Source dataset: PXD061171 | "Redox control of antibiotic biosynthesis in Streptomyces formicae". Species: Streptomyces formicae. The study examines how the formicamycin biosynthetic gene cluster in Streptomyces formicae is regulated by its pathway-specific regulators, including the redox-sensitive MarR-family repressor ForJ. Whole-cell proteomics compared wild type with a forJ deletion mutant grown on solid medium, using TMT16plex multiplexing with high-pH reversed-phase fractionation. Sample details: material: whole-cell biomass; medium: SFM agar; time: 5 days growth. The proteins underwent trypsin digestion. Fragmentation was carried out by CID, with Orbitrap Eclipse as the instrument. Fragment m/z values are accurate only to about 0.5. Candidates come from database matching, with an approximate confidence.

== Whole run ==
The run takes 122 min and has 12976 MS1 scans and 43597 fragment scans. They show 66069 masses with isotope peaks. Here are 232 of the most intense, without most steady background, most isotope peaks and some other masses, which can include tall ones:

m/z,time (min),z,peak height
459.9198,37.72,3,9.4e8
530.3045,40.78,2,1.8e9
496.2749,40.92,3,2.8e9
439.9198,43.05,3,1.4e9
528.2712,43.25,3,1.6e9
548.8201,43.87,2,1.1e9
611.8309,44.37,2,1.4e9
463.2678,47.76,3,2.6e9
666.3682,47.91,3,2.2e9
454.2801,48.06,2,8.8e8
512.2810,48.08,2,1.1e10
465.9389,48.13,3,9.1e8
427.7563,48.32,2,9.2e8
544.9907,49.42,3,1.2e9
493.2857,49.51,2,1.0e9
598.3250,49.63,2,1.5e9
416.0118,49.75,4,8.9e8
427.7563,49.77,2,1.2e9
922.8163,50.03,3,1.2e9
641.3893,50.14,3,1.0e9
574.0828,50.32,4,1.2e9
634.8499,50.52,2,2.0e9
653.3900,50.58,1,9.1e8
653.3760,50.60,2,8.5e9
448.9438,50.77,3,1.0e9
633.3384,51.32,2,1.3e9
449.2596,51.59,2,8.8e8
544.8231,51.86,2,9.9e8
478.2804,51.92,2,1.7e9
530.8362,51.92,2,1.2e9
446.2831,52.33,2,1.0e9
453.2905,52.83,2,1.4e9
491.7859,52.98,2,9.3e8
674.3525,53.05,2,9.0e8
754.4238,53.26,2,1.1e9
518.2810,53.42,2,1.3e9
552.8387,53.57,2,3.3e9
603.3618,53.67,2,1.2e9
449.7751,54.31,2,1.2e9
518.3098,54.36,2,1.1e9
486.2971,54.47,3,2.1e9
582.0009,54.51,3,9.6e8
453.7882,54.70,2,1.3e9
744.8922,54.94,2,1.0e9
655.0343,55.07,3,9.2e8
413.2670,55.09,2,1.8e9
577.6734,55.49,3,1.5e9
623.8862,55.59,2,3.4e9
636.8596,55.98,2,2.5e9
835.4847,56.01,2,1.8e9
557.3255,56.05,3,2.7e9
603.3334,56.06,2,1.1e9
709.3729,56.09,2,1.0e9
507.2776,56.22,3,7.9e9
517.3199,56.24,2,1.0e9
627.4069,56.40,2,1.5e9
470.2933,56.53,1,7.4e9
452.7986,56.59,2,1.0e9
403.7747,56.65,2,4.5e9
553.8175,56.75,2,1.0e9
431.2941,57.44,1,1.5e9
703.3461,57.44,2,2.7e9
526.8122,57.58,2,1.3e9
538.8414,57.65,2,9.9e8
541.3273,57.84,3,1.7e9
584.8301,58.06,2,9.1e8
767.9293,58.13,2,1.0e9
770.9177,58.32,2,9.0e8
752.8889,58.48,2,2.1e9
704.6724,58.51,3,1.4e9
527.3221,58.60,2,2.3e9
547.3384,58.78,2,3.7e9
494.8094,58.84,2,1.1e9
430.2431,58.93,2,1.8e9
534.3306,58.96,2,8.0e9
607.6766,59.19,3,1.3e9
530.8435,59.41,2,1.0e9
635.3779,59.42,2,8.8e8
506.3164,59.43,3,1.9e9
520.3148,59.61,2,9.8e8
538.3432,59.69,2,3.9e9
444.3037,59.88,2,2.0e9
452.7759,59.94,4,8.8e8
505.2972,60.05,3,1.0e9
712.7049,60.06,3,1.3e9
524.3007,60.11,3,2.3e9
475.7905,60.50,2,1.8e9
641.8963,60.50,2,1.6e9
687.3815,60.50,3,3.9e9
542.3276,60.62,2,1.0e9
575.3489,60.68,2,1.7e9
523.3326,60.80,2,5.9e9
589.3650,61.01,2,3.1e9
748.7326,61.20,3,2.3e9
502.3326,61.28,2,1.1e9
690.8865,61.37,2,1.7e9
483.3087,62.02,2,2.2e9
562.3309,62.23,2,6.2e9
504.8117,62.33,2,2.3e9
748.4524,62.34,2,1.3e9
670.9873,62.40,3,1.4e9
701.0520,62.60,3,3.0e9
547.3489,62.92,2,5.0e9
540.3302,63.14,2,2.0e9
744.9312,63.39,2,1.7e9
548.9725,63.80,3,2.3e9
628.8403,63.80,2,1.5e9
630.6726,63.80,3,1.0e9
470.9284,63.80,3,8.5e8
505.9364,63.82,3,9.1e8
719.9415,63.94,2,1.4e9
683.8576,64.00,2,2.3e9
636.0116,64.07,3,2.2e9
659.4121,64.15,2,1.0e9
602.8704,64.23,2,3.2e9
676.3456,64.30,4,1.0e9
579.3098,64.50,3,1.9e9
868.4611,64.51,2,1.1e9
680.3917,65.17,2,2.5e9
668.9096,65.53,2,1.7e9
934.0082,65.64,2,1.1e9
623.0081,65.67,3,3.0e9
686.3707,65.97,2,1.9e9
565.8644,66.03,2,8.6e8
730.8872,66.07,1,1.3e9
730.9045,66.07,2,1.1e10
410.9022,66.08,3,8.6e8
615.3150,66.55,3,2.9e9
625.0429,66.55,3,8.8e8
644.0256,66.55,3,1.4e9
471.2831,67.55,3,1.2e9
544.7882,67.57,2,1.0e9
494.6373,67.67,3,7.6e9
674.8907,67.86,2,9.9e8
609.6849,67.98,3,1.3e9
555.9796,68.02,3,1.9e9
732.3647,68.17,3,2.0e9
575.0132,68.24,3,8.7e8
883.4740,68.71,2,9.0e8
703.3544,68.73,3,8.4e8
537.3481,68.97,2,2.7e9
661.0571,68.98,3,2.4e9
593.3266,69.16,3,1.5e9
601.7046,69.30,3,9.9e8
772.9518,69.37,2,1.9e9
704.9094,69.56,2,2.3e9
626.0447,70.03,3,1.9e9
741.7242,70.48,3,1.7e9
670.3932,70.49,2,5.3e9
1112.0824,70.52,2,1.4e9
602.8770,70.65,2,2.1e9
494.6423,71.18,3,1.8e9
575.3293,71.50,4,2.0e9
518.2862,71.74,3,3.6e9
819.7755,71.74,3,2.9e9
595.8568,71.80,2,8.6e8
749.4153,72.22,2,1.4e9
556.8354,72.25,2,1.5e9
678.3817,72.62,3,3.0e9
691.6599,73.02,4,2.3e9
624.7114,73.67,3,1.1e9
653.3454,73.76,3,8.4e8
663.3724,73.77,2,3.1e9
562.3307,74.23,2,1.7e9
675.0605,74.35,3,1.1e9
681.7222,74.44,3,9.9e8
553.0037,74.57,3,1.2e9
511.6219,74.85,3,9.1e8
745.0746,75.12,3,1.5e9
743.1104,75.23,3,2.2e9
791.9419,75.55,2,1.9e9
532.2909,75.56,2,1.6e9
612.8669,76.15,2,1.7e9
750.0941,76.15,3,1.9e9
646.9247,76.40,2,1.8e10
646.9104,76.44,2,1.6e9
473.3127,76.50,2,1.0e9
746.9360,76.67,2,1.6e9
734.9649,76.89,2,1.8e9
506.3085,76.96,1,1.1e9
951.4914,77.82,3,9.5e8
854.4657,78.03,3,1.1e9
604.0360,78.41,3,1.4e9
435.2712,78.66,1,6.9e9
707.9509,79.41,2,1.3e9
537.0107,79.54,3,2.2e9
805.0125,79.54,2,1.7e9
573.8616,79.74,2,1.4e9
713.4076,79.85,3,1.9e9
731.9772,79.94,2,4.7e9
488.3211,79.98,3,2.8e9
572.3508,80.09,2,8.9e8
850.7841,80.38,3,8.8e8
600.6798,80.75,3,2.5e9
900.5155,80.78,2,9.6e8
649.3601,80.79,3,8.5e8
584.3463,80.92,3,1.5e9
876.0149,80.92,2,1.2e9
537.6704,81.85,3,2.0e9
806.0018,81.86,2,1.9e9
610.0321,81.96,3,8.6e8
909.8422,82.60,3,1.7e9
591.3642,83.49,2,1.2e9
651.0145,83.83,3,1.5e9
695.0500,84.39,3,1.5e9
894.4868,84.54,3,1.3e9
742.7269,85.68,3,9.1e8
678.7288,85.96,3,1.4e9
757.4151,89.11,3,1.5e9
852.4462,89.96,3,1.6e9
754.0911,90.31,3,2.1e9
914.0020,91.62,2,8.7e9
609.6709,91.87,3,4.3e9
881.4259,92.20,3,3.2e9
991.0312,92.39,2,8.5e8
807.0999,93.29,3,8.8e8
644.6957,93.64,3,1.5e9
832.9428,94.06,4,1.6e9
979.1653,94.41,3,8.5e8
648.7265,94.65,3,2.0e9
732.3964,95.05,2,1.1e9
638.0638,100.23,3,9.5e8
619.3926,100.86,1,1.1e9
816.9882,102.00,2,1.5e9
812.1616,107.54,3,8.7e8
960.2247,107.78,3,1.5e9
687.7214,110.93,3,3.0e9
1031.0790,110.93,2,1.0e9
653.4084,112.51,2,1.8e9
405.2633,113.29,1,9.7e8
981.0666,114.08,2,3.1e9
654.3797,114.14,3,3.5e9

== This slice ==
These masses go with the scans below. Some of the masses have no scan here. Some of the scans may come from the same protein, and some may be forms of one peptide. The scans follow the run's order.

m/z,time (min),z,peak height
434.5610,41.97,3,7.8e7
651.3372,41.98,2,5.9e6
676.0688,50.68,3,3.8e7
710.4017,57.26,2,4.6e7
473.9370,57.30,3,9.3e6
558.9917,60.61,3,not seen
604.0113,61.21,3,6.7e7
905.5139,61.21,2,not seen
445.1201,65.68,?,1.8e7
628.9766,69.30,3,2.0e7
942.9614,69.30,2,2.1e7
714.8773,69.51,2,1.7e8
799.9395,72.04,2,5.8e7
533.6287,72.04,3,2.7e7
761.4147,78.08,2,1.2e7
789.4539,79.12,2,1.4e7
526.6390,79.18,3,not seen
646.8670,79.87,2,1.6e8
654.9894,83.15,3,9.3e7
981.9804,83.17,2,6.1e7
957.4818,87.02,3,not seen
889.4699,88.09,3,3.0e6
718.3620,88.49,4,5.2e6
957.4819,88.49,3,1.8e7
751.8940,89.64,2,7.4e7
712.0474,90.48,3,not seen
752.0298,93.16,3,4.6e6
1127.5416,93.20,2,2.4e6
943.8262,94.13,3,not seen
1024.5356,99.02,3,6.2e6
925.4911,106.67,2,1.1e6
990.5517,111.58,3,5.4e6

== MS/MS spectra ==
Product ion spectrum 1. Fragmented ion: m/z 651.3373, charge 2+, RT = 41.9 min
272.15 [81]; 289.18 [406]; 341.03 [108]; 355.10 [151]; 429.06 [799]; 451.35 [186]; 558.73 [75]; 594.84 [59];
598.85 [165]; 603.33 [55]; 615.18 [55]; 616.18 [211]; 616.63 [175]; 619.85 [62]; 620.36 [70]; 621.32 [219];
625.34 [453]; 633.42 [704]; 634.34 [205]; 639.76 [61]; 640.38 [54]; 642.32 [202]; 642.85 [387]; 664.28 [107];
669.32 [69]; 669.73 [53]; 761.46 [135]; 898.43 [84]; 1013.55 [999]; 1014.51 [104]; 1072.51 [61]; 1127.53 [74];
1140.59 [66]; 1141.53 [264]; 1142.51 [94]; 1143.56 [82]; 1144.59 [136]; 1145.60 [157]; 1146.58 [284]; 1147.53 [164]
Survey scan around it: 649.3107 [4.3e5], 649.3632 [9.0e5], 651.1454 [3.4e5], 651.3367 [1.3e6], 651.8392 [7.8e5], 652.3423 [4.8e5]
Best match: [TMTpro]-GNWVHDNR
Confidence in the match: 0.98
What each peak is: 272.15 (y2-NH3), 289.18 (y2), 640.38 (y5), 642.32 (precursor-H2O²⁺), 761.46 (b4), 898.43 (b5), 1013.55 (b6), 1014.51 (b6+i), 1127.53 (b7)

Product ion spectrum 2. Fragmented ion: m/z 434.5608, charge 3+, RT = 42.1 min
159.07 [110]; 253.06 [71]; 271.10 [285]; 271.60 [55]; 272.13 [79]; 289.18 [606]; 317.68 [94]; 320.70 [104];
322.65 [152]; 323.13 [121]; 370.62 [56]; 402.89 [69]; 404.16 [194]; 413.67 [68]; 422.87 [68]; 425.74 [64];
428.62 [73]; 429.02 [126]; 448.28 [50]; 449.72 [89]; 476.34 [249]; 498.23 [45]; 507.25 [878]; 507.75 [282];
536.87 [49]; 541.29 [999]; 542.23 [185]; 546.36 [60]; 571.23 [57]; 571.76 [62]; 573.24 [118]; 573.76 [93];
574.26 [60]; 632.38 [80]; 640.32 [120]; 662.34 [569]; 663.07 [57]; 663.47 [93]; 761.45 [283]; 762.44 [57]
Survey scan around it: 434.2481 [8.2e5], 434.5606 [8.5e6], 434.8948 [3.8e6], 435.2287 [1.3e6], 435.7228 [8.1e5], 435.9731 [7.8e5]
Same neutral mass as scan 1, in a different charge state and at about the same time. Shared peaks include scan 1's b4, y2 and y5.
Best match: [TMTpro]-GNWVHDNR
Confidence in the match: 0.99
What each peak is: 159.07 (imm W), 271.60 (y4²⁺), 289.18 (y2), 320.70 (y5²⁺), 404.16 (y3), 413.67 (y6²⁺), 428.62 (precursor-H2O³⁺), 448.28 (a2), 449.72 (b5²⁺), 476.34 (b2), 498.23 (b6-H2O²⁺), 507.25 (b6²⁺), 541.29 (y4), 542.23 (y4+i), 640.32 (y5), 662.34 (b3), 761.45 (b4), 762.44 (b4+i)

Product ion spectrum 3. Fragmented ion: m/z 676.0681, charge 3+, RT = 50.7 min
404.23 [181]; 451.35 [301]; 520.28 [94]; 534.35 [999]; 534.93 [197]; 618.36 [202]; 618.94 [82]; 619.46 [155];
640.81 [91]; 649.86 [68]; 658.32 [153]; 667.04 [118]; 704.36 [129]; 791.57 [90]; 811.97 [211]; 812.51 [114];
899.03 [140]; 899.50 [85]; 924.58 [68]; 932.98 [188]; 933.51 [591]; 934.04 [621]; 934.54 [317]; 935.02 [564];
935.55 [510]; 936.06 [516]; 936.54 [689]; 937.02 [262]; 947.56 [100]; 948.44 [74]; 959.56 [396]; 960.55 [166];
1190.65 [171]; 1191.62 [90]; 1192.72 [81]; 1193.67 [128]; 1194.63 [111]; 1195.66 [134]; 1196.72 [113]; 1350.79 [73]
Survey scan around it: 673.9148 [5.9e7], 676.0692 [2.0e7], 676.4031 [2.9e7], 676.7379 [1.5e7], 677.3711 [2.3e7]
Best match: [TMTpro]-VC[Carbamidomethyl]AK[TMTpro]PADGPAK[TMTpro]
Confidence in the match: 0.99
What each peak is: 404.23 (b1), 451.35 (y1), 534.35 (b4²⁺), 618.36 (b6²⁺), 658.32 (y4-H2O), 667.04 (b7-H2O²⁺), 704.36 (b8²⁺), 791.57 (y5), 811.97 (y10²⁺), 959.56 (y7), 960.55 (y7+i), 1350.79 (b7)

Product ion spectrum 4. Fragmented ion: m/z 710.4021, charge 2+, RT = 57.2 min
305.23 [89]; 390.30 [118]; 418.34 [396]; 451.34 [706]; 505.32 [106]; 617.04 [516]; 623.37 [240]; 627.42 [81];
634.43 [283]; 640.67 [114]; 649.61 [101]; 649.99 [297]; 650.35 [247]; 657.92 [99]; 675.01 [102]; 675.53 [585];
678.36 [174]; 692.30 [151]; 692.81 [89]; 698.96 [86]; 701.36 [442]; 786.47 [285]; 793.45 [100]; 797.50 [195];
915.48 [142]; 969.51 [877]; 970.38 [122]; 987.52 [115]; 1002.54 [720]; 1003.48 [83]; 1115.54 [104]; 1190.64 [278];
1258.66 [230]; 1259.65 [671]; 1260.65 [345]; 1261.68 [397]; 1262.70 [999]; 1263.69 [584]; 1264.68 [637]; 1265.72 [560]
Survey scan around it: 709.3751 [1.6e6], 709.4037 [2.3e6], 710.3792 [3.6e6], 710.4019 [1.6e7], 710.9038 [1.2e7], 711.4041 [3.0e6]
Best match: [TMTpro]-LSEYGDK[TMTpro]
Confidence in the match: 0.99
What each peak is: 390.30 (a1), 418.34 (b1), 451.34 (y1), 505.32 (b2), 623.37 (y3), 634.43 (b3), 701.36 (precursor-H2O²⁺), 786.47 (y4), 797.50 (b4), 915.48 (y5), 969.51 (b6), 970.38 (b6+i), 1002.54 (y6), 1003.48 (y6+i)

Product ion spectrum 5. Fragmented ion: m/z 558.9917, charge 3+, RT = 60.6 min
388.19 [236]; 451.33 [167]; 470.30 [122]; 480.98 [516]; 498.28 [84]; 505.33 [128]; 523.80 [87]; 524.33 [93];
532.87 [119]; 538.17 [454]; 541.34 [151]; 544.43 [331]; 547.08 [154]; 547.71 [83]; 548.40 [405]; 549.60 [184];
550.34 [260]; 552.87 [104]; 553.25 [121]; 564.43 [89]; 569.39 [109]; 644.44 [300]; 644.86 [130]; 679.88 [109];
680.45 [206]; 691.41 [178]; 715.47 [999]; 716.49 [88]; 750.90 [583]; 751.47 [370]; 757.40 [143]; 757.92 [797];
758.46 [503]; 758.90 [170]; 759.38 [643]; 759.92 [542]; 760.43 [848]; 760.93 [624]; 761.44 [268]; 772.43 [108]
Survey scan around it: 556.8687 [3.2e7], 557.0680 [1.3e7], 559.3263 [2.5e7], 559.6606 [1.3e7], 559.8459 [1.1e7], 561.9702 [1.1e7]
Best match: [TMTpro]-TVWIRPTEAAAR
Confidence in the match: 0.98
What each peak is: 388.19 (y4), 480.98 (b5²⁺), 505.33 (b2), 553.25 (precursor-H2O³⁺), 644.44 (b8²⁺), 679.88 (b9²⁺), 691.41 (b3), 715.47 (y7 or b10²⁺), 750.90 (b11²⁺)

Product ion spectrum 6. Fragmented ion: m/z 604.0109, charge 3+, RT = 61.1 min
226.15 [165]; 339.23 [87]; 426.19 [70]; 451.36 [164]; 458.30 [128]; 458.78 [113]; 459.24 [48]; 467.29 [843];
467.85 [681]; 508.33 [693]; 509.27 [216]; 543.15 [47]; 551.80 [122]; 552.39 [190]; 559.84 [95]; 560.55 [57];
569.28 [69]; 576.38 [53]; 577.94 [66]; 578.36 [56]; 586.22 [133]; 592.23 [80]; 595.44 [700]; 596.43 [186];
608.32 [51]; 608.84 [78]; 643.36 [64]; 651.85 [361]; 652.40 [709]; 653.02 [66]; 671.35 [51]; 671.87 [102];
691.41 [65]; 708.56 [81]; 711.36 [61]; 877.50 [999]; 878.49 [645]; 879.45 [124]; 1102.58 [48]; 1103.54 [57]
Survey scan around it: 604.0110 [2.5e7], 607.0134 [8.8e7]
Best match: [TMTpro]-SLDAGEPQLSGK[TMTpro]
Confidence in the match: 0.99
What each peak is: 226.15 (y1²⁺), 451.36 (y1), 458.30 (y6-H2O²⁺), 467.29 (y6²⁺), 508.33 (y2), 509.27 (y2+i), 560.55 (y8²⁺), 578.36 (y3-NH3), 595.44 (y3), 596.43 (y3+i), 608.32 (b9²⁺), 651.85 (b10²⁺), 671.35 (b11-H2O²⁺), 708.56 (y4), 877.50 (b6), 878.49 (b6+i), 1102.58 (b8)

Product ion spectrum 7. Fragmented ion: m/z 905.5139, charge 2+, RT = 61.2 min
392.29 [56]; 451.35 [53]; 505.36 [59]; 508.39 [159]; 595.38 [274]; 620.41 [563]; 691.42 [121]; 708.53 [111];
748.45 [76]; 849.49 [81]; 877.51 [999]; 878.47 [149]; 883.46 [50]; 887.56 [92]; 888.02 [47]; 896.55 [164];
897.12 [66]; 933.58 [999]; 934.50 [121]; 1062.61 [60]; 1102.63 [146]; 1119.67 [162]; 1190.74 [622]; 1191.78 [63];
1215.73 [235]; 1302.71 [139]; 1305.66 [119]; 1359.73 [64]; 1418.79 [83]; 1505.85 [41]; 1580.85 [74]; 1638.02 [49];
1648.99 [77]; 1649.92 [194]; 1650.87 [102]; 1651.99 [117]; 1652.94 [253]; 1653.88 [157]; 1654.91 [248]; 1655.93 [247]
Same neutral mass as scan 6, at another charge and at about the same time. Recurring here: scan 6's b6, b8, y1, y2, y3 and y4.
Best match: [TMTpro]-SLDAGEPQLSGK[TMTpro]
Confidence in the match: 0.99
What each peak is: 392.29 (b1), 451.35 (y1), 505.36 (b2), 508.39 (y2), 595.38 (y3), 620.41 (b3), 691.42 (b4), 708.53 (y4), 748.45 (b5), 849.49 (a6), 877.51 (b6), 878.47 (b6+i), 896.55 (precursor-H2O²⁺), 933.58 (y6), 934.50 (y6+i), 1062.61 (y7), 1102.63 (b8), 1119.67 (y8), 1190.74 (y9), 1191.78 (y9+i), 1215.73 (b9), 1302.71 (b10), 1305.66 (y10), 1359.73 (b11), 1418.79 (y11)

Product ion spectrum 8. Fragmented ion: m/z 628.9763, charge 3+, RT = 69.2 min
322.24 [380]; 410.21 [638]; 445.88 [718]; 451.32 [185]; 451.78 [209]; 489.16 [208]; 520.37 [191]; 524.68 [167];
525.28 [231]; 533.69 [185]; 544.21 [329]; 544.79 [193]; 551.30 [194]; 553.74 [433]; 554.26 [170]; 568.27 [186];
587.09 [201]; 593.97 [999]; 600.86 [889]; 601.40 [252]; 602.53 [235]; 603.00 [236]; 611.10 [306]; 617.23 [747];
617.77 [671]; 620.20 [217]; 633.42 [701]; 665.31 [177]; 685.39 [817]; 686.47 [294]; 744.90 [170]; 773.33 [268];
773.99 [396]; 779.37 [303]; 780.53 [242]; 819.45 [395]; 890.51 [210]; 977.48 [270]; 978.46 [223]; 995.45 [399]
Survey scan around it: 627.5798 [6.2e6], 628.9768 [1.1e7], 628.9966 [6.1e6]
Best match: [TMTpro]-GTGLWADTNNNDFR
Confidence in the match: 0.99
What each peak is: 322.24 (y2), 520.37 (b3), 533.69 (y9²⁺), 544.79 (b8-H2O²⁺), 551.30 (y4), 553.74 (b8²⁺), 611.10 (b9²⁺), 633.42 (b4), 665.31 (y5), 779.37 (y6), 819.45 (b5), 890.51 (b6), 995.45 (y8)

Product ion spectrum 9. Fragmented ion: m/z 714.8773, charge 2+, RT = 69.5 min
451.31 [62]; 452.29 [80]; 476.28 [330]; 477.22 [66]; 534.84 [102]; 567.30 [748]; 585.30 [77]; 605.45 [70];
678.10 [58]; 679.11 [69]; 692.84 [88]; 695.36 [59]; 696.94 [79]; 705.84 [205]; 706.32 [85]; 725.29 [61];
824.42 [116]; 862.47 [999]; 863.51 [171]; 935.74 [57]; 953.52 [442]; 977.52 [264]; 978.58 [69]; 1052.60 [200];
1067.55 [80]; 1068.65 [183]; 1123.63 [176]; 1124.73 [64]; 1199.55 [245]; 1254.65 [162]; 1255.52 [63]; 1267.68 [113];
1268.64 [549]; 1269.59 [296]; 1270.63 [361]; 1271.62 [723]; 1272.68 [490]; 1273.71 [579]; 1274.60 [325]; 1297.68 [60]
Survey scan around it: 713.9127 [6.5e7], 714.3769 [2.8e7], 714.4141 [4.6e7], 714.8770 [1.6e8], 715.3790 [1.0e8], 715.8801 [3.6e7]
Best match: [TMTpro]-FDGTVEVAMR
Confidence in the match: 0.99
What each peak is: 452.29 (b1), 476.28 (y4), 477.22 (y4+i), 567.30 (b2), 605.45 (y5), 705.84 (precursor-H2O²⁺), 725.29 (b4), 824.42 (b5), 862.47 (y8), 863.51 (y8+i), 953.52 (b6), 977.52 (y9), 978.58 (y9+i), 1052.60 (b7), 1123.63 (b8), 1124.73 (b8+i), 1254.65 (b9), 1255.52 (b9+i)

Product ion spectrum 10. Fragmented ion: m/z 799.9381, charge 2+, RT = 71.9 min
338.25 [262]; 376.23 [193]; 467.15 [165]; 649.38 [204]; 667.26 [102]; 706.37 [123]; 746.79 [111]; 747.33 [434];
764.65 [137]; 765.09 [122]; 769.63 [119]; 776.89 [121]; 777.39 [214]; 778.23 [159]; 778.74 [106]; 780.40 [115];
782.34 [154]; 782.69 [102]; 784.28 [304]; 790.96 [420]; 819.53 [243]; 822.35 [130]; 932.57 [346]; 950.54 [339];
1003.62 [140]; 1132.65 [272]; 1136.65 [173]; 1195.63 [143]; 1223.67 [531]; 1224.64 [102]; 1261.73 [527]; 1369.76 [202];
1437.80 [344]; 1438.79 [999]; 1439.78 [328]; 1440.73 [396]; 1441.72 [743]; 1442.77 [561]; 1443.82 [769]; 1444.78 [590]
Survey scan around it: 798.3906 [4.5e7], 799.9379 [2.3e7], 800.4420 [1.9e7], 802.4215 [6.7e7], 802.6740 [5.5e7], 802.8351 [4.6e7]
Best match: [TMTpro]-ASSVGLLAEEYR
Confidence in the match: 0.99
What each peak is: 338.25 (y2), 376.23 (b1), 467.15 (y3), 649.38 (b4), 667.26 (y5), 706.37 (b5), 780.40 (y6), 790.96 (precursor-H2O²⁺), 819.53 (b6), 932.57 (b7), 950.54 (y8), 1003.62 (b8), 1132.65 (b9), 1136.65 (y10), 1223.67 (y11), 1224.64 (y11+i), 1261.73 (b10)

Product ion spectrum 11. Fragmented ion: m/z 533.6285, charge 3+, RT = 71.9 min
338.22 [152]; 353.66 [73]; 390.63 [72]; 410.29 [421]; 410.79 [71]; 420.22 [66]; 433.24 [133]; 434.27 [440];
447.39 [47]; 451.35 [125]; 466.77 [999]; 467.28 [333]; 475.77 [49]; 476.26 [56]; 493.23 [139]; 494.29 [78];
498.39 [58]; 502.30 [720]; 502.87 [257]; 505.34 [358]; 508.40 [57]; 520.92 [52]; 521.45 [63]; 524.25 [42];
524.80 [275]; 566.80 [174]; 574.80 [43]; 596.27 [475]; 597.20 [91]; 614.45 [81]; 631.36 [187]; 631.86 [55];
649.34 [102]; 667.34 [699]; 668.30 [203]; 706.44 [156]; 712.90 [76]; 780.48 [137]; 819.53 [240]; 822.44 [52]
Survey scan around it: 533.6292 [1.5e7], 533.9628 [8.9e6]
The same neutral mass as scan 10, at another charge and at about the same time. The peaks in common include scan 10's b5, b6, y2, y3, y5 and y6.
Best match: [TMTpro]-ASSVGLLAEEYR
Confidence in the match: 0.99
What each peak is: 338.22 (y2), 390.63 (y6²⁺), 410.29 (b6²⁺), 447.39 (y7²⁺), 466.77 (b7²⁺), 467.28 (y3), 475.77 (y8²⁺), 502.30 (b8²⁺), 566.80 (b9²⁺), 596.27 (y4), 597.20 (y4+i), 631.36 (b4-H2O or b10²⁺), 649.34 (b4 or y5-H2O), 667.34 (y5), 668.30 (y5+i), 706.44 (b5), 712.90 (b11²⁺), 780.48 (y6), 819.53 (b6)

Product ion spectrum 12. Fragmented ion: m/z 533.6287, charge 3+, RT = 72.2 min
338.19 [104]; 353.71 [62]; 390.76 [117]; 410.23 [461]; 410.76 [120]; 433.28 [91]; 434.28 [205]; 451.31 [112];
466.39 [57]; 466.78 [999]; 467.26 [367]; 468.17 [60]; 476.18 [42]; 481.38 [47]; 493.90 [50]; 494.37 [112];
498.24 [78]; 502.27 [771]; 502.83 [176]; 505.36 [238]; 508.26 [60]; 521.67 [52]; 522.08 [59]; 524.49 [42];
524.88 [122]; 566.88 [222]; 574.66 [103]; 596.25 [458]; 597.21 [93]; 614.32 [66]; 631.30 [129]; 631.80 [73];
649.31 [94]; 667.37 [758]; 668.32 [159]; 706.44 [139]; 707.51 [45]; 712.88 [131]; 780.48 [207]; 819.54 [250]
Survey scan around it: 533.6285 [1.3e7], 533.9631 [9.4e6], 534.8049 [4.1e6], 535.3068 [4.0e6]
The same precursor as scan 11 and at about the same time. Recurring here: that scan's b9²⁺, b11²⁺, y2, y3, y4, y5, y6 and y6²⁺.
Best match: [TMTpro]-ASSVGLLAEEYR
Confidence in the match: 0.99
What each peak is: 338.19 (y2), 390.76 (y6²⁺), 410.23 (b6²⁺), 466.78 (b7²⁺), 467.26 (y3), 468.17 (y3+i), 502.27 (b8²⁺), 566.88 (b9²⁺), 596.25 (y4), 597.21 (y4+i), 649.31 (y5-H2O or b4), 667.37 (y5), 668.32 (y5+i), 706.44 (b5), 707.51 (b5+i), 712.88 (b11²⁺), 780.48 (y6), 819.54 (b6)

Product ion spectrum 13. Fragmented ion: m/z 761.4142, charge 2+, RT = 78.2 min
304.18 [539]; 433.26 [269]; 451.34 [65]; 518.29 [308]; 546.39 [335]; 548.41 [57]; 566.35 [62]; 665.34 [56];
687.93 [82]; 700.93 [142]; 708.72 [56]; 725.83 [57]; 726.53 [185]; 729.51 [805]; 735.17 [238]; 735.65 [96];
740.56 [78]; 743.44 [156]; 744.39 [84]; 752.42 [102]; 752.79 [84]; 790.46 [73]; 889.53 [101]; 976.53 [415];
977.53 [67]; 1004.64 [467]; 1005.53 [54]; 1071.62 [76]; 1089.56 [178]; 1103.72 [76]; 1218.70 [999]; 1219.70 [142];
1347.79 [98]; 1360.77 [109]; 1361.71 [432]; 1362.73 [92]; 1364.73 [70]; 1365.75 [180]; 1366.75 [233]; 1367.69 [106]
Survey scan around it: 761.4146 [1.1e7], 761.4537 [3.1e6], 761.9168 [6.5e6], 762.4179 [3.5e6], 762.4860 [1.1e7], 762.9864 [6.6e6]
Best match: [TMTpro]-QLPFVDVDER
Confidence in the match: 0.99
What each peak is: 304.18 (y2), 433.26 (b1), 518.29 (y4), 546.39 (b2), 752.42 (precursor-H2O²⁺), 790.46 (b4), 889.53 (b5), 976.53 (y8), 977.53 (y8+i), 1004.64 (b6), 1005.53 (b6+i), 1071.62 (y9-H2O), 1089.56 (y9), 1103.72 (b7), 1218.70 (b8), 1219.70 (b8+i), 1347.79 (b9)

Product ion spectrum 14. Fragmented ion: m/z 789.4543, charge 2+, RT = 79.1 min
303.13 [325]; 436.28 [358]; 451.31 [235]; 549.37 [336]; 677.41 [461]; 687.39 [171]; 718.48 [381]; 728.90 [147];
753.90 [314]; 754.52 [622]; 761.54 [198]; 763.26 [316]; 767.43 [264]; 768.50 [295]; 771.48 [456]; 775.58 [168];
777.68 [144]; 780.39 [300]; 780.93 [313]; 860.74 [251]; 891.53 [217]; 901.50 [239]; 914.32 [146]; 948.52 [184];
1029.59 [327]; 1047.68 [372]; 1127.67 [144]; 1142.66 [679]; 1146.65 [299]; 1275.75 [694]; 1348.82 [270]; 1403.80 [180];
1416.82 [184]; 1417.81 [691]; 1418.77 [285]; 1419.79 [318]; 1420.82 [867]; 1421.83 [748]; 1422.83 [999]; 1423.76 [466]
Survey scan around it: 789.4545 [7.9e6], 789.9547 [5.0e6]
Best match: [TMTpro]-MLQLTGVVEQR
Confidence in the match: 0.99
What each peak is: 303.13 (y2), 436.28 (b1), 451.31 (y8²⁺), 549.37 (b2), 677.41 (b3), 687.39 (y6), 780.93 (precursor-H2O²⁺), 891.53 (b5), 901.50 (y8), 948.52 (b6), 1029.59 (y9), 1047.68 (b7), 1142.66 (y10), 1146.65 (b8), 1275.75 (b9), 1403.80 (b10)

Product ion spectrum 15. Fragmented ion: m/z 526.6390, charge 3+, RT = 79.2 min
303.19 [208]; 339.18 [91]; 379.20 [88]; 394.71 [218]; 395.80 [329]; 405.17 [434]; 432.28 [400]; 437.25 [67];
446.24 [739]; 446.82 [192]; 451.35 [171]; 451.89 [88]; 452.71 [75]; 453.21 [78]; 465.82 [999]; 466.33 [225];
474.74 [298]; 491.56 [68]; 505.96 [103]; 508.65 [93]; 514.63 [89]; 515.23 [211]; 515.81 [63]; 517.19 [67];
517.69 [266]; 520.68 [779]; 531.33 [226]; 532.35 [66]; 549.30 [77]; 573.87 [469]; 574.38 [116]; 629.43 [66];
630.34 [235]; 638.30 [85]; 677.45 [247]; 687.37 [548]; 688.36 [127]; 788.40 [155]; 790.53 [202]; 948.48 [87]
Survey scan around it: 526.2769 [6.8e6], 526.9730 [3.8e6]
Same neutral mass as scan 14, at another charge and at about the same time. Shared peaks include scan 14's b2, b3, b6, y2, y6 and y8²⁺.
Best match: [TMTpro]-MLQLTGVVEQR
Confidence in the match: 0.99
What each peak is: 303.19 (y2), 339.18 (b3²⁺), 394.71 (y7²⁺), 395.80 (b4²⁺), 432.28 (y3), 437.25 (b5-H2O²⁺), 446.24 (b5²⁺), 451.35 (y8²⁺), 465.82 (b6-H2O²⁺), 474.74 (b6²⁺), 520.68 (precursor-H2O³⁺), 531.33 (y4), 532.35 (y4+i), 549.30 (b2), 573.87 (b8²⁺), 629.43 (b9-H2O²⁺), 630.34 (y5), 638.30 (b9²⁺), 677.45 (b3), 687.37 (y6), 688.36 (y6+i), 788.40 (y7), 790.53 (b4), 948.48 (b6)

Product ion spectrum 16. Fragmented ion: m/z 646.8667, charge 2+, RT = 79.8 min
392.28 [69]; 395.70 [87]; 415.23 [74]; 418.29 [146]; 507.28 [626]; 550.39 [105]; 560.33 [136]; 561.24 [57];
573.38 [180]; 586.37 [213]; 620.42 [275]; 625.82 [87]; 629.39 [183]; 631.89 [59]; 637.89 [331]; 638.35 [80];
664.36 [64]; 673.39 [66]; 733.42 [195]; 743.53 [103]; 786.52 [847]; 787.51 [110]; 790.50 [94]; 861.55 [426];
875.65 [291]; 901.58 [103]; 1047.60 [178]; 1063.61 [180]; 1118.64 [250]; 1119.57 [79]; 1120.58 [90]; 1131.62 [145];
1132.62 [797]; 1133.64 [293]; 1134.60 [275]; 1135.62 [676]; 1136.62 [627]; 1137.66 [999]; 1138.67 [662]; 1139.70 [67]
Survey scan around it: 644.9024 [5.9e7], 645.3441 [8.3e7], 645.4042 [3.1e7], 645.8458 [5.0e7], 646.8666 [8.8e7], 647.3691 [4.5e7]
Best match: [TMTpro]-SDLLGAWAR
Confidence in the match: 0.99
What each peak is: 392.28 (b1), 415.23 (y3-NH3), 507.28 (b2), 560.33 (y5), 561.24 (y5+i), 620.42 (b3), 637.89 (precursor-H2O²⁺), 673.39 (y6), 733.42 (b4), 786.52 (y7), 787.51 (y7+i), 790.50 (b5), 861.55 (b6), 901.58 (y8), 1047.60 (b7), 1118.64 (b8), 1119.57 (b8+i)

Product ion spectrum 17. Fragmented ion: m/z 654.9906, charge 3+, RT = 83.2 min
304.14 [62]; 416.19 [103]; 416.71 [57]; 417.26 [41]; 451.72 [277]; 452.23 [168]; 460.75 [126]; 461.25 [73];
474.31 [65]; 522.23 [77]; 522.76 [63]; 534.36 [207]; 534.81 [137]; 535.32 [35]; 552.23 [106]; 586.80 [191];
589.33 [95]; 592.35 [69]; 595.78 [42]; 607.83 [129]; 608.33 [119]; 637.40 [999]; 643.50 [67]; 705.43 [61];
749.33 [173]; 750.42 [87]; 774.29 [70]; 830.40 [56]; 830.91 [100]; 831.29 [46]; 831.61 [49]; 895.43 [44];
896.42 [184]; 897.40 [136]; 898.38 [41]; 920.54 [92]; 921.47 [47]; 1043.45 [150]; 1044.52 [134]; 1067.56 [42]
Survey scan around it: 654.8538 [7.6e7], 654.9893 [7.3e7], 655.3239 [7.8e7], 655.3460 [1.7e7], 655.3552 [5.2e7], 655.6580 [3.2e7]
Best match: [TMTpro]-DTALGSAFFC[Carbamidomethyl]DGIER
Confidence in the match: 0.99
What each peak is: 304.14 (y2), 451.72 (b7-H2O²⁺), 460.75 (b7²⁺), 474.31 (y4), 522.23 (y8²⁺), 534.36 (b8²⁺), 589.33 (y5), 592.35 (b3), 607.83 (b9²⁺), 705.43 (b4), 749.33 (y6), 750.42 (y6+i), 830.40 (b13²⁺), 896.42 (y7), 897.40 (y7+i), 920.54 (b7), 921.47 (b7+i), 1043.45 (y8), 1067.56 (b8)

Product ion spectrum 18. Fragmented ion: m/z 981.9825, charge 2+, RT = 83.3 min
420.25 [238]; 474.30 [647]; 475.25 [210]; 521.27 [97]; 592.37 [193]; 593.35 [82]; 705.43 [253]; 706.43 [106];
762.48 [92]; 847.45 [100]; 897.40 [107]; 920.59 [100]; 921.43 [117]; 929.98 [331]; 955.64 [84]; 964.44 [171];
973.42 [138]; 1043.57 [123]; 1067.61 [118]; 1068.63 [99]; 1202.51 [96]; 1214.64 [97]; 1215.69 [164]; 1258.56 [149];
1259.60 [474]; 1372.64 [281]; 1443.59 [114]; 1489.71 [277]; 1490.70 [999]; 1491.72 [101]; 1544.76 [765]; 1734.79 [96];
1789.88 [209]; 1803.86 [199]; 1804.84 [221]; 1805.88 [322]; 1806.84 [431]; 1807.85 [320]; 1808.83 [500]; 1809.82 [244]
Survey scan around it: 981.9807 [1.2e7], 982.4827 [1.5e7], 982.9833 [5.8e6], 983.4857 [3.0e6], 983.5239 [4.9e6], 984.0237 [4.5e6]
Same neutral mass as scan 17, at another charge and at about the same time. Recurring here: scan 17's b3, b4, b7, b8, y4 and y8.
Best match: [TMTpro]-DTALGSAFFC[Carbamidomethyl]DGIER
Confidence in the match: 0.99
What each peak is: 420.25 (b1), 474.30 (y4), 475.25 (y4+i), 521.27 (b2), 592.37 (b3), 593.35 (b3+i), 705.43 (b4), 706.43 (b4+i), 762.48 (b5), 920.59 (b7), 1043.57 (y8), 1067.61 (b8), 1068.63 (b8+i), 1214.64 (b9), 1258.56 (y11), 1489.71 (b11)

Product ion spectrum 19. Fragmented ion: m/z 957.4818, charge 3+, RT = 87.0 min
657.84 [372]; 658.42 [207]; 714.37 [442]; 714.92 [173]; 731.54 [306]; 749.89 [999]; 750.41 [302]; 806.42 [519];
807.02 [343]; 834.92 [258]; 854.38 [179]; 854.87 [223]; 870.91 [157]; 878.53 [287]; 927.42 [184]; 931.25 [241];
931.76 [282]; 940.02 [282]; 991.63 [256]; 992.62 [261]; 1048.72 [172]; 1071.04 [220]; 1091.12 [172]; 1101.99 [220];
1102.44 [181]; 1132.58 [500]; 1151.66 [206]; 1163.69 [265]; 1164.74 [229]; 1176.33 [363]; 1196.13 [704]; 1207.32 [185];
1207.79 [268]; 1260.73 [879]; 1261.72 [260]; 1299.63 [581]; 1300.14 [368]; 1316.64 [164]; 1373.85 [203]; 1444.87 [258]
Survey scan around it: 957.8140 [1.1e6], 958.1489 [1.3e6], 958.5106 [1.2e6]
Best match: [TMTpro]-LDVVFIGDGYTAAQQEDFHADVR
Confidence in the match: 0.90
What each peak is: 658.42 (y11²⁺), 714.37 (y19³⁺), 731.54 (b4), 854.87 (y15²⁺), 878.53 (b5), 991.63 (b6), 1048.72 (b7), 1163.69 (b8), 1164.74 (b8+i)

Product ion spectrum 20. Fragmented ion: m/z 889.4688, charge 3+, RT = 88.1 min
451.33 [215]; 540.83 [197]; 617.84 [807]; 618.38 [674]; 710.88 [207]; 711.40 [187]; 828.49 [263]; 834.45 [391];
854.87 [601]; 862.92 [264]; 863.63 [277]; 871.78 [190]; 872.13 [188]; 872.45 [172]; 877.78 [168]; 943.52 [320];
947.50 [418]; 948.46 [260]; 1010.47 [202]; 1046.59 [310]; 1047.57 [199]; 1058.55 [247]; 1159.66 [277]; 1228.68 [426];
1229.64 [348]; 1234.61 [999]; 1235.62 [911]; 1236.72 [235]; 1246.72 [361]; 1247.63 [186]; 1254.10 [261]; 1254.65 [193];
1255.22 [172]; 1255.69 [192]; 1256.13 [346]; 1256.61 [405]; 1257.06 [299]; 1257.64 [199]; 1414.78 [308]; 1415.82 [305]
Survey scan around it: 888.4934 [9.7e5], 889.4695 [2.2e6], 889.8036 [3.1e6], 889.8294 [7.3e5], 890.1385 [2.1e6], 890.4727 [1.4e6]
Best match: [TMTpro]-VEDGELVLSWPGHDEFTK[TMTpro]
Confidence in the match: 0.99
What each peak is: 451.33 (y1), 540.83 (y6²⁺), 617.84 (y8²⁺), 710.88 (y9²⁺), 828.49 (y4), 834.45 (b5), 862.92 (b13²⁺), 943.52 (y5), 947.50 (b6), 948.46 (b6+i), 1010.47 (y15²⁺), 1046.59 (b7), 1047.57 (b7+i), 1159.66 (b8), 1228.68 (b9-H2O), 1229.64 (b9-H2O+i), 1234.61 (y8), 1235.62 (y8+i), 1246.72 (b9), 1247.63 (b9+i), 1414.78 (b10-H2O), 1415.82 (b10-H2O+i)

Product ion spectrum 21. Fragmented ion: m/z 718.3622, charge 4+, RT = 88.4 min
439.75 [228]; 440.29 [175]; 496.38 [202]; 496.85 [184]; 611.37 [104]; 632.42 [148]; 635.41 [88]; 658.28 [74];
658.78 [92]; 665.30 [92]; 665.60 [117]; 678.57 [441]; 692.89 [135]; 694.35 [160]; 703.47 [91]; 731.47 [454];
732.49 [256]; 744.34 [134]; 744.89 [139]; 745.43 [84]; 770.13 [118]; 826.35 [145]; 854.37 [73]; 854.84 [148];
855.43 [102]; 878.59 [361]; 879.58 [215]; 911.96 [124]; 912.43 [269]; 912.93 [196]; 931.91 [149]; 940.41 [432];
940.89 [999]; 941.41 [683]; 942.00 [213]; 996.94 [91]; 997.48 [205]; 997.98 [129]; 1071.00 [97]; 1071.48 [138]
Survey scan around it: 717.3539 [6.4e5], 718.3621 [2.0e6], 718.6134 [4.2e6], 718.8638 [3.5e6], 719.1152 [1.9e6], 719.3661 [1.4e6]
The same neutral mass as scan 19, in a different charge state. The peaks in common include that scan's b4, b5, y11²⁺ and y15²⁺.
Best match: [TMTpro]-LDVVFIGDGYTAAQQEDFHADVR
Confidence in the match: 0.90
What each peak is: 632.42 (b3), 658.78 (y11²⁺), 665.30 (y18³⁺), 731.47 (b4), 732.49 (b4+i), 744.34 (y6 or y13²⁺), 826.35 (y14²⁺), 854.84 (y15²⁺), 878.59 (b5), 879.58 (b5+i), 911.96 (y16²⁺), 940.89 (y17²⁺), 996.94 (y18²⁺)

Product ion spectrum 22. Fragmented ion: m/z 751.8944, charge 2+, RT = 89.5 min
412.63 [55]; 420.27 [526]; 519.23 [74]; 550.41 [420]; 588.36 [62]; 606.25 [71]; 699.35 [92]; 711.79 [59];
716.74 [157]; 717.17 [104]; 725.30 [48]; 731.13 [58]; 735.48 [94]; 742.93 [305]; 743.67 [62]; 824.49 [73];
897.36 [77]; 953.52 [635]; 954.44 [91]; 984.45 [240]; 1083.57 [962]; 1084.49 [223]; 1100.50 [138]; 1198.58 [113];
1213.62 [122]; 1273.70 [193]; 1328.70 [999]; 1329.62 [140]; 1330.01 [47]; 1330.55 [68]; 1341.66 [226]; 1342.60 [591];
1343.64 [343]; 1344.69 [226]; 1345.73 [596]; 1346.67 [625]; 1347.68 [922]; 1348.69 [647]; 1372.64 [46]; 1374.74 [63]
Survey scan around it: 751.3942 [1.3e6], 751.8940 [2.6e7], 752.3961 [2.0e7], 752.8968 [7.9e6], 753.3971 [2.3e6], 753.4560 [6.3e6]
Best match: [TMTpro]-DVSFAEFLDR
Confidence in the match: 0.99
What each peak is: 420.27 (b1), 519.23 (b2), 550.41 (y4), 588.36 (b3-H2O), 606.25 (b3), 725.30 (a4), 735.48 (b4-H2O), 742.93 (precursor-H2O²⁺), 824.49 (b5), 897.36 (y7), 953.52 (b6), 954.44 (b6+i), 984.45 (y8), 1083.57 (y9), 1084.49 (y9+i), 1100.50 (b7), 1213.62 (b8), 1328.70 (b9), 1329.62 (b9+i)

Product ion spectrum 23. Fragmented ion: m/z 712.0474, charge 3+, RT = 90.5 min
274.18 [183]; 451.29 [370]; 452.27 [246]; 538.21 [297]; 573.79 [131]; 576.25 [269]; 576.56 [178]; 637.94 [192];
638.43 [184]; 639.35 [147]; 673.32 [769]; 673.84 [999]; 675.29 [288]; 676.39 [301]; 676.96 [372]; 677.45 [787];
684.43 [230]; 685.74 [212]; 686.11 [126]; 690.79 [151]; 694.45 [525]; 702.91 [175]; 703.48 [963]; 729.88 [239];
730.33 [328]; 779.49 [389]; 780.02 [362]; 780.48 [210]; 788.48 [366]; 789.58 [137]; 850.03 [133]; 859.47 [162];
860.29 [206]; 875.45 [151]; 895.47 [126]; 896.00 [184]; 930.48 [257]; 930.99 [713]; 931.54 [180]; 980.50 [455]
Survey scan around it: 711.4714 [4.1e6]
Best match: [TMTpro]-LGVDGEAEAQAIVC[Carbamidomethyl]AAVR via the M+1 peak
Confidence in the match: 0.80
Alternatives: [TMTpro]-LGVDGEAEAQ[Deamidated]AIVC[Carbamidomethyl]AAVR - 0.10
The 1 Da shift has two readings: isotope or deamidation.
What each peak is for the leading candidate: 274.18 (y2), 573.79 (b9²⁺), 576.25 (y5), 637.94 (b10²⁺), 673.84 (b11²⁺), 675.29 (y6), 694.45 (y13²⁺), 730.33 (b12²⁺), 779.49 (b13²⁺), 788.48 (y7), 789.58 (y7+i), 859.47 (y8), 875.45 (b6), 930.48 (b16²⁺), 980.50 (b17²⁺)

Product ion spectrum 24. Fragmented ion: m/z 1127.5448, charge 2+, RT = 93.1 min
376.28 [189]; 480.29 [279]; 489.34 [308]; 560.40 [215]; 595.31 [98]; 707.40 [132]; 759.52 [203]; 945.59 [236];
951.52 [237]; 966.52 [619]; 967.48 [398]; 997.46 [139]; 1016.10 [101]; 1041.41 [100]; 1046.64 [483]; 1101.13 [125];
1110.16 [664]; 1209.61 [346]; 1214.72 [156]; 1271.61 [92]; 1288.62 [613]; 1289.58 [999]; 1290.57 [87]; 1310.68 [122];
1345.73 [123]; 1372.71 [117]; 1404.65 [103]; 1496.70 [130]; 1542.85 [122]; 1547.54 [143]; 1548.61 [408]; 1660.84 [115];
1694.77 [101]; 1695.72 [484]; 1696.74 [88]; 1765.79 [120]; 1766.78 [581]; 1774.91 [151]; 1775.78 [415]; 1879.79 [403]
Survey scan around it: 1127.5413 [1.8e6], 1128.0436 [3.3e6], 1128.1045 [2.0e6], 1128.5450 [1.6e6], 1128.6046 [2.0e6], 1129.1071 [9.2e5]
Best match: [TMTpro]-AIAFGSDGSFSWEDFSAR
Confidence in the match: 0.99
What each peak is: 376.28 (b1), 480.29 (y4), 489.34 (b2), 560.40 (b3), 595.31 (y5), 707.40 (b4), 966.52 (b7), 967.48 (b7+i), 997.46 (y8), 1271.61 (y11-NH3), 1288.62 (y11), 1547.54 (y14), 1694.77 (y15), 1765.79 (y16), 1774.91 (b14)

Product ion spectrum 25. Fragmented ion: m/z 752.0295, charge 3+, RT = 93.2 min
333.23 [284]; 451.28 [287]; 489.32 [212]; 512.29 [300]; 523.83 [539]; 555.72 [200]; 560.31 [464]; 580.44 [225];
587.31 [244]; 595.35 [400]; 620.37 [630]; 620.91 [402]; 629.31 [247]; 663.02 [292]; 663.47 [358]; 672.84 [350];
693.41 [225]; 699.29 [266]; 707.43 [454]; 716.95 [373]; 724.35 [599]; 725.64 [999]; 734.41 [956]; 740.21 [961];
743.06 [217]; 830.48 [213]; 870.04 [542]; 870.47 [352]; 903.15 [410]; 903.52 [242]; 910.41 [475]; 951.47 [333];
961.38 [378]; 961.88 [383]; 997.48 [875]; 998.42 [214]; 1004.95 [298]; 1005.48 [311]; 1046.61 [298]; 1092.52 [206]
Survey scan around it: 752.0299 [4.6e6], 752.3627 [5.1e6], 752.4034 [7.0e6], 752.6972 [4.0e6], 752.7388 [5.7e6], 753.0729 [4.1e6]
Same neutral mass as scan 24, at another charge and at about the same time. Recurring here: that scan's b2, b3, b4, y5 and y8.
Best match: [TMTpro]-AIAFGSDGSFSWEDFSAR
Confidence in the match: 0.90
What each peak is: 333.23 (y3), 489.32 (b2), 555.72 (b9²⁺), 560.31 (b3), 595.35 (y5), 620.37 (b10-H2O²⁺), 629.31 (b10²⁺), 672.84 (b11²⁺), 693.41 (y12-H2O²⁺), 707.43 (b4), 724.35 (y6), 830.48 (b13²⁺), 910.41 (y7), 961.88 (b15²⁺), 997.48 (y8), 998.42 (y8+i), 1004.95 (b16²⁺), 1092.52 (b9-H2O)

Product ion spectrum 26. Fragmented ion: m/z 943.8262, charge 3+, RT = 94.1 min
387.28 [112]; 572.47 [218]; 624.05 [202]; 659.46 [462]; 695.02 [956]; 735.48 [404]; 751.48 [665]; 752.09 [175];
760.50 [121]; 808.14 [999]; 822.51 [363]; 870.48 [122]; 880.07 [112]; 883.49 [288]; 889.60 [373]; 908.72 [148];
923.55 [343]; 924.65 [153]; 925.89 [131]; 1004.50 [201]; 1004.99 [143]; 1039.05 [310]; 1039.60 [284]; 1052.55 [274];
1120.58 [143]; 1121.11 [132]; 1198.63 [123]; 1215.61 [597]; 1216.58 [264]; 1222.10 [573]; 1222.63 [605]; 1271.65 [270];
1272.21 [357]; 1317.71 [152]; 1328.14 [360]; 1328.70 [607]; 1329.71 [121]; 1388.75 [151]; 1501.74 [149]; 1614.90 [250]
Best match: [TMTpro]-ENVLEANDGAALIYETSYNAVIR
Confidence in the match: 0.99
What each peak is: 387.28 (y3), 572.47 (y5), 624.05 (b9²⁺), 659.46 (b10²⁺), 695.02 (b11²⁺), 735.48 (y6), 751.48 (b12²⁺), 760.50 (b4), 808.14 (b13²⁺), 822.51 (y7), 889.60 (b14²⁺ or b5), 923.55 (y8), 924.65 (y8+i), 1004.50 (b16²⁺), 1039.05 (b17-H2O²⁺), 1052.55 (y9), 1120.58 (b18-H2O²⁺), 1198.63 (y22²⁺ or y10-NH3), 1215.61 (y10), 1216.58 (y10+i), 1222.10 (b20²⁺), 1271.65 (b21²⁺), 1317.71 (b10), 1328.14 (b22²⁺), 1328.70 (y11), 1329.71 (y11+i), 1388.75 (b11), 1501.74 (b12), 1614.90 (b13)

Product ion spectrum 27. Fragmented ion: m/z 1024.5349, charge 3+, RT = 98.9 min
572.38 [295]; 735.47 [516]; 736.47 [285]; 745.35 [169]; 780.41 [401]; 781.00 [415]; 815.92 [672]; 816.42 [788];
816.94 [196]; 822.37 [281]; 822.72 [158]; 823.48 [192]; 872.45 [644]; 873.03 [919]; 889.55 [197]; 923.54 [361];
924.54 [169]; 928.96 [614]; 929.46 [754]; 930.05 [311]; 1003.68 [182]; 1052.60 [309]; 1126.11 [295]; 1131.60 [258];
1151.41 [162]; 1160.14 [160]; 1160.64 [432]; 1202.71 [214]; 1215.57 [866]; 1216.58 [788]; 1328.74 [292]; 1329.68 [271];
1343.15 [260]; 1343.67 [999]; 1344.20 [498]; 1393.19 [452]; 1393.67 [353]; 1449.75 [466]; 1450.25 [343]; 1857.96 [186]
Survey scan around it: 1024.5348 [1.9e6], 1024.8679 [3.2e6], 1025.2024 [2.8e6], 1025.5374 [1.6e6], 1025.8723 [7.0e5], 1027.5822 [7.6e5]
Compared with scan 26, this peptide measures about 242.13 Da heavier. The peaks in common include that scan's y5, y6, y7, y8, y9, y10 and y11. Shifted by that mass, divided by the ion's charge: scan 26's b10²⁺ to 780.41 (b12²⁺ here), b11²⁺ to 815.92 (b13²⁺ here), b12²⁺ to 872.45 (b14²⁺ here), b13²⁺ to 929.46 (b15²⁺ here), b20²⁺ to 1343.15 (b22²⁺ here).
Best match: [TMTpro]-IEENVLEANDGAALIYETSYNAVIR
Confidence in the match: 0.90
What each peak is: 572.38 (y5), 735.47 (y6), 736.47 (y6+i), 780.41 (b12²⁺), 815.92 (b13²⁺), 822.37 (y7), 872.45 (b14²⁺), 889.55 (b5), 923.54 (y8), 924.54 (y8+i), 929.46 (b15²⁺), 1052.60 (y9), 1131.60 (b7), 1160.14 (b19-H2O²⁺), 1202.71 (b8), 1215.57 (y10), 1216.58 (y10+i), 1328.74 (y11), 1329.68 (y11+i), 1343.15 (b22²⁺), 1393.19 (b23²⁺)

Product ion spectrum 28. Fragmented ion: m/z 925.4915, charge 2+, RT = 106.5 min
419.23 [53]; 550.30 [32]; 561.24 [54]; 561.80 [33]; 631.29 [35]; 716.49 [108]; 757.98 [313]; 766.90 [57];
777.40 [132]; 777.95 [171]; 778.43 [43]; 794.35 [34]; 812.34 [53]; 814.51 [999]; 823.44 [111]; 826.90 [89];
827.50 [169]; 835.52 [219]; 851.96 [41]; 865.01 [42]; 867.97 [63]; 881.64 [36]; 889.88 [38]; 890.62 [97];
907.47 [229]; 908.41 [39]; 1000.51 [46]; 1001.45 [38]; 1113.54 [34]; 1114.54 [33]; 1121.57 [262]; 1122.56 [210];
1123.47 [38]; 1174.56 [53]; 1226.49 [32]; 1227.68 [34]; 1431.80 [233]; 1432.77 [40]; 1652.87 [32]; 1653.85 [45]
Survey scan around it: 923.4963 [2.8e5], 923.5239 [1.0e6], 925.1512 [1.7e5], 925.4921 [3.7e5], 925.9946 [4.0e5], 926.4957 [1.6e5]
Best match: [TMTpro]-NVLQDNWSGITLW
Confidence in the match: 0.60
What each peak is: 631.29 (b3), 1174.56 (b7), 1431.80 (b10 or y12)

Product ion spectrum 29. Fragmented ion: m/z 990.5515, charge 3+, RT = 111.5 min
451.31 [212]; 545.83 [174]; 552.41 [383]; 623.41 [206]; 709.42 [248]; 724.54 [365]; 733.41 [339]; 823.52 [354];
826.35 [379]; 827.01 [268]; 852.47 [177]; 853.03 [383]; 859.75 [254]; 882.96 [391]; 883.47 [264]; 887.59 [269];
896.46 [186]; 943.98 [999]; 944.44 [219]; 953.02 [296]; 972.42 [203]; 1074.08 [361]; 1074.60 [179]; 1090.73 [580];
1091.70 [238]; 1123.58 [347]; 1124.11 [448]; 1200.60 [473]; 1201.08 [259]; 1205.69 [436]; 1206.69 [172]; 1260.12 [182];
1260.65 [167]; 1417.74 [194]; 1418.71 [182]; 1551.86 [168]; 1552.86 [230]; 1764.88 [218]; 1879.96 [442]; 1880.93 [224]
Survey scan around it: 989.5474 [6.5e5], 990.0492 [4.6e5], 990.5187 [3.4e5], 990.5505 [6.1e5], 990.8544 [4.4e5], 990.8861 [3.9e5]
Best match: [TMTpro]-AEVEPFFEGLDLLDPGLVTATK[TMTpro]
Confidence in the match: 0.90
What each peak is: 451.31 (y1), 545.83 (y8²⁺), 552.41 (y2), 623.41 (y3), 724.54 (y4), 733.41 (b4), 823.52 (y5), 826.35 (b12²⁺), 882.96 (b13²⁺), 1074.08 (b17²⁺), 1090.73 (y8), 1091.70 (y8+i), 1123.58 (b18²⁺), 1200.60 (b20-H2O²⁺), 1205.69 (y9), 1206.69 (y9+i), 1260.12 (b21²⁺), 1764.88 (b13), 1879.96 (b14), 1880.93 (b14+i)

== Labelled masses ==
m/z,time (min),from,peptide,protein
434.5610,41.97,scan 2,[TMTpro]-GNWVHDNR,Lipoprotein (A0A291Q0Z9)
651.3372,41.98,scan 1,[TMTpro]-GNWVHDNR,Lipoprotein (A0A291Q0Z9)
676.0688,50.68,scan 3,[TMTpro]-VC[Carbamidomethyl]AK[TMTpro]PADGPAK[TMTpro],Lipoprotein (A0A291Q0Z9)
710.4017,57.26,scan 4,[TMTpro]-LSEYGDK[TMTpro],metG
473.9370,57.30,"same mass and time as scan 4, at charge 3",[TMTpro]-LSEYGDK[TMTpro],metG
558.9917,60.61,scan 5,[TMTpro]-TVWIRPTEAAAR,NTP pyrophosphohydrolase including oxidative damage repair enzyme (A0A291QCZ6)
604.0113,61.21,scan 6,[TMTpro]-SLDAGEPQLSGK[TMTpro],Nucleotide-binding protein KY5_4764c (A0A291QDT6)
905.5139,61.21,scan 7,[TMTpro]-SLDAGEPQLSGK[TMTpro],Nucleotide-binding protein KY5_4764c (A0A291QDT6)
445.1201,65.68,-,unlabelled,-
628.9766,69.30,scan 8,[TMTpro]-GTGLWADTNNNDFR,Lipoprotein (A0A291Q0Z9)
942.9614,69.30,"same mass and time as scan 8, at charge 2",[TMTpro]-GTGLWADTNNNDFR,Lipoprotein (A0A291Q0Z9)
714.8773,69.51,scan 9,[TMTpro]-FDGTVEVAMR,rplA
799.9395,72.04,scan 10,[TMTpro]-ASSVGLLAEEYR,Protein PhoH2 (A0A291QEY8)
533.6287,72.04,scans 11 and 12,[TMTpro]-ASSVGLLAEEYR,Protein PhoH2 (A0A291QEY8)
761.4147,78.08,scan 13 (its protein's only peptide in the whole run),[TMTpro]-QLPFVDVDER,D-alanyl-D-alanine dipeptidase (A0A291Q189) (rests on one peptide)
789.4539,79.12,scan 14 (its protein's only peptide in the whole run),[TMTpro]-MLQLTGVVEQR,lepA (rests on one peptide)
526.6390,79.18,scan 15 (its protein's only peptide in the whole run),[TMTpro]-MLQLTGVVEQR,lepA (rests on one peptide)
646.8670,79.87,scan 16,[TMTpro]-SDLLGAWAR,NTP pyrophosphohydrolase including oxidative damage repair enzyme (A0A291QCZ6)
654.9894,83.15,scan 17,[TMTpro]-DTALGSAFFC[Carbamidomethyl]DGIER,Secreted protein (A0A291QN11)
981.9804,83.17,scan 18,[TMTpro]-DTALGSAFFC[Carbamidomethyl]DGIER,Secreted protein (A0A291QN11)
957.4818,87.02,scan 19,[TMTpro]-LDVVFIGDGYTAAQQEDFHADVR,Secreted protein (A0A291QN11)
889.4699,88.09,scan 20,[TMTpro]-VEDGELVLSWPGHDEFTK[TMTpro],NTP pyrophosphohydrolase including oxidative damage repair enzyme (A0A291QCZ6)
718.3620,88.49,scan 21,[TMTpro]-LDVVFIGDGYTAAQQEDFHADVR,Secreted protein (A0A291QN11)
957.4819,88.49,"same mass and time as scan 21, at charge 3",[TMTpro]-LDVVFIGDGYTAAQQEDFHADVR,Secreted protein (A0A291QN11)
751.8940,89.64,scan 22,[TMTpro]-DVSFAEFLDR,NTP pyrophosphohydrolase including oxidative damage repair enzyme (A0A291QCZ6)
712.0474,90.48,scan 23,[TMTpro]-LGVDGEAEAQAIVC[Carbamidomethyl]AAVR via the M+1 peak (uncertain),NTP pyrophosphohydrolase including oxidative damage repair enzyme (A0A291QCZ6)
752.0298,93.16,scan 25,[TMTpro]-AIAFGSDGSFSWEDFSAR,metG
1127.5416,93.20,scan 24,[TMTpro]-AIAFGSDGSFSWEDFSAR,metG
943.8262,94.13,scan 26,[TMTpro]-ENVLEANDGAALIYETSYNAVIR,Lipoprotein (A0A291Q0Z9)
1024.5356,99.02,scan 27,[TMTpro]-IEENVLEANDGAALIYETSYNAVIR,Lipoprotein (A0A291Q0Z9)
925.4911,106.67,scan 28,[TMTpro]-NVLQDNWSGITLW (uncertain),"Lipoprotein (A0A291Q0Z9), if the peptide is right"
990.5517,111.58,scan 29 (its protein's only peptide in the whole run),[TMTpro]-AEVEPFFEGLDLLDPGLVTATK[TMTpro],SAM-dependent methyltransferase (A0A291Q2J1) (rests on one peptide)

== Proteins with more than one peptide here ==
- Scans 1, 2, 3, 8, 26 and 27: 5 peptides of Lipoprotein (KY5_0159c, A0A291Q0Z9). These scans cover residues 49-59 and 253-299 of its 513 residues. Scan 28 may belong here too.
- Scans 4, 24 and 25: 2 peptides of Methionine--tRNA ligase (metG, A0A291QCJ5). These scans cover residues 182-188 and 344-361 of its 540 residues.
- Scans 5, 16, 20, 22 and 23: 5 peptides of NTP pyrophosphohydrolase including oxidative damage repair enzyme (KY5_4336, A0A291QCZ6). These scans cover residues 94-111, 149-158, 165-173, 209-220 and 266-283 of its 291 residues.
- Scans 17, 18, 19 and 21: 2 peptides of Secreted protein (KY5_7878, A0A291QN11). These scans cover residues 106-128 and 172-186 of its 448 residues.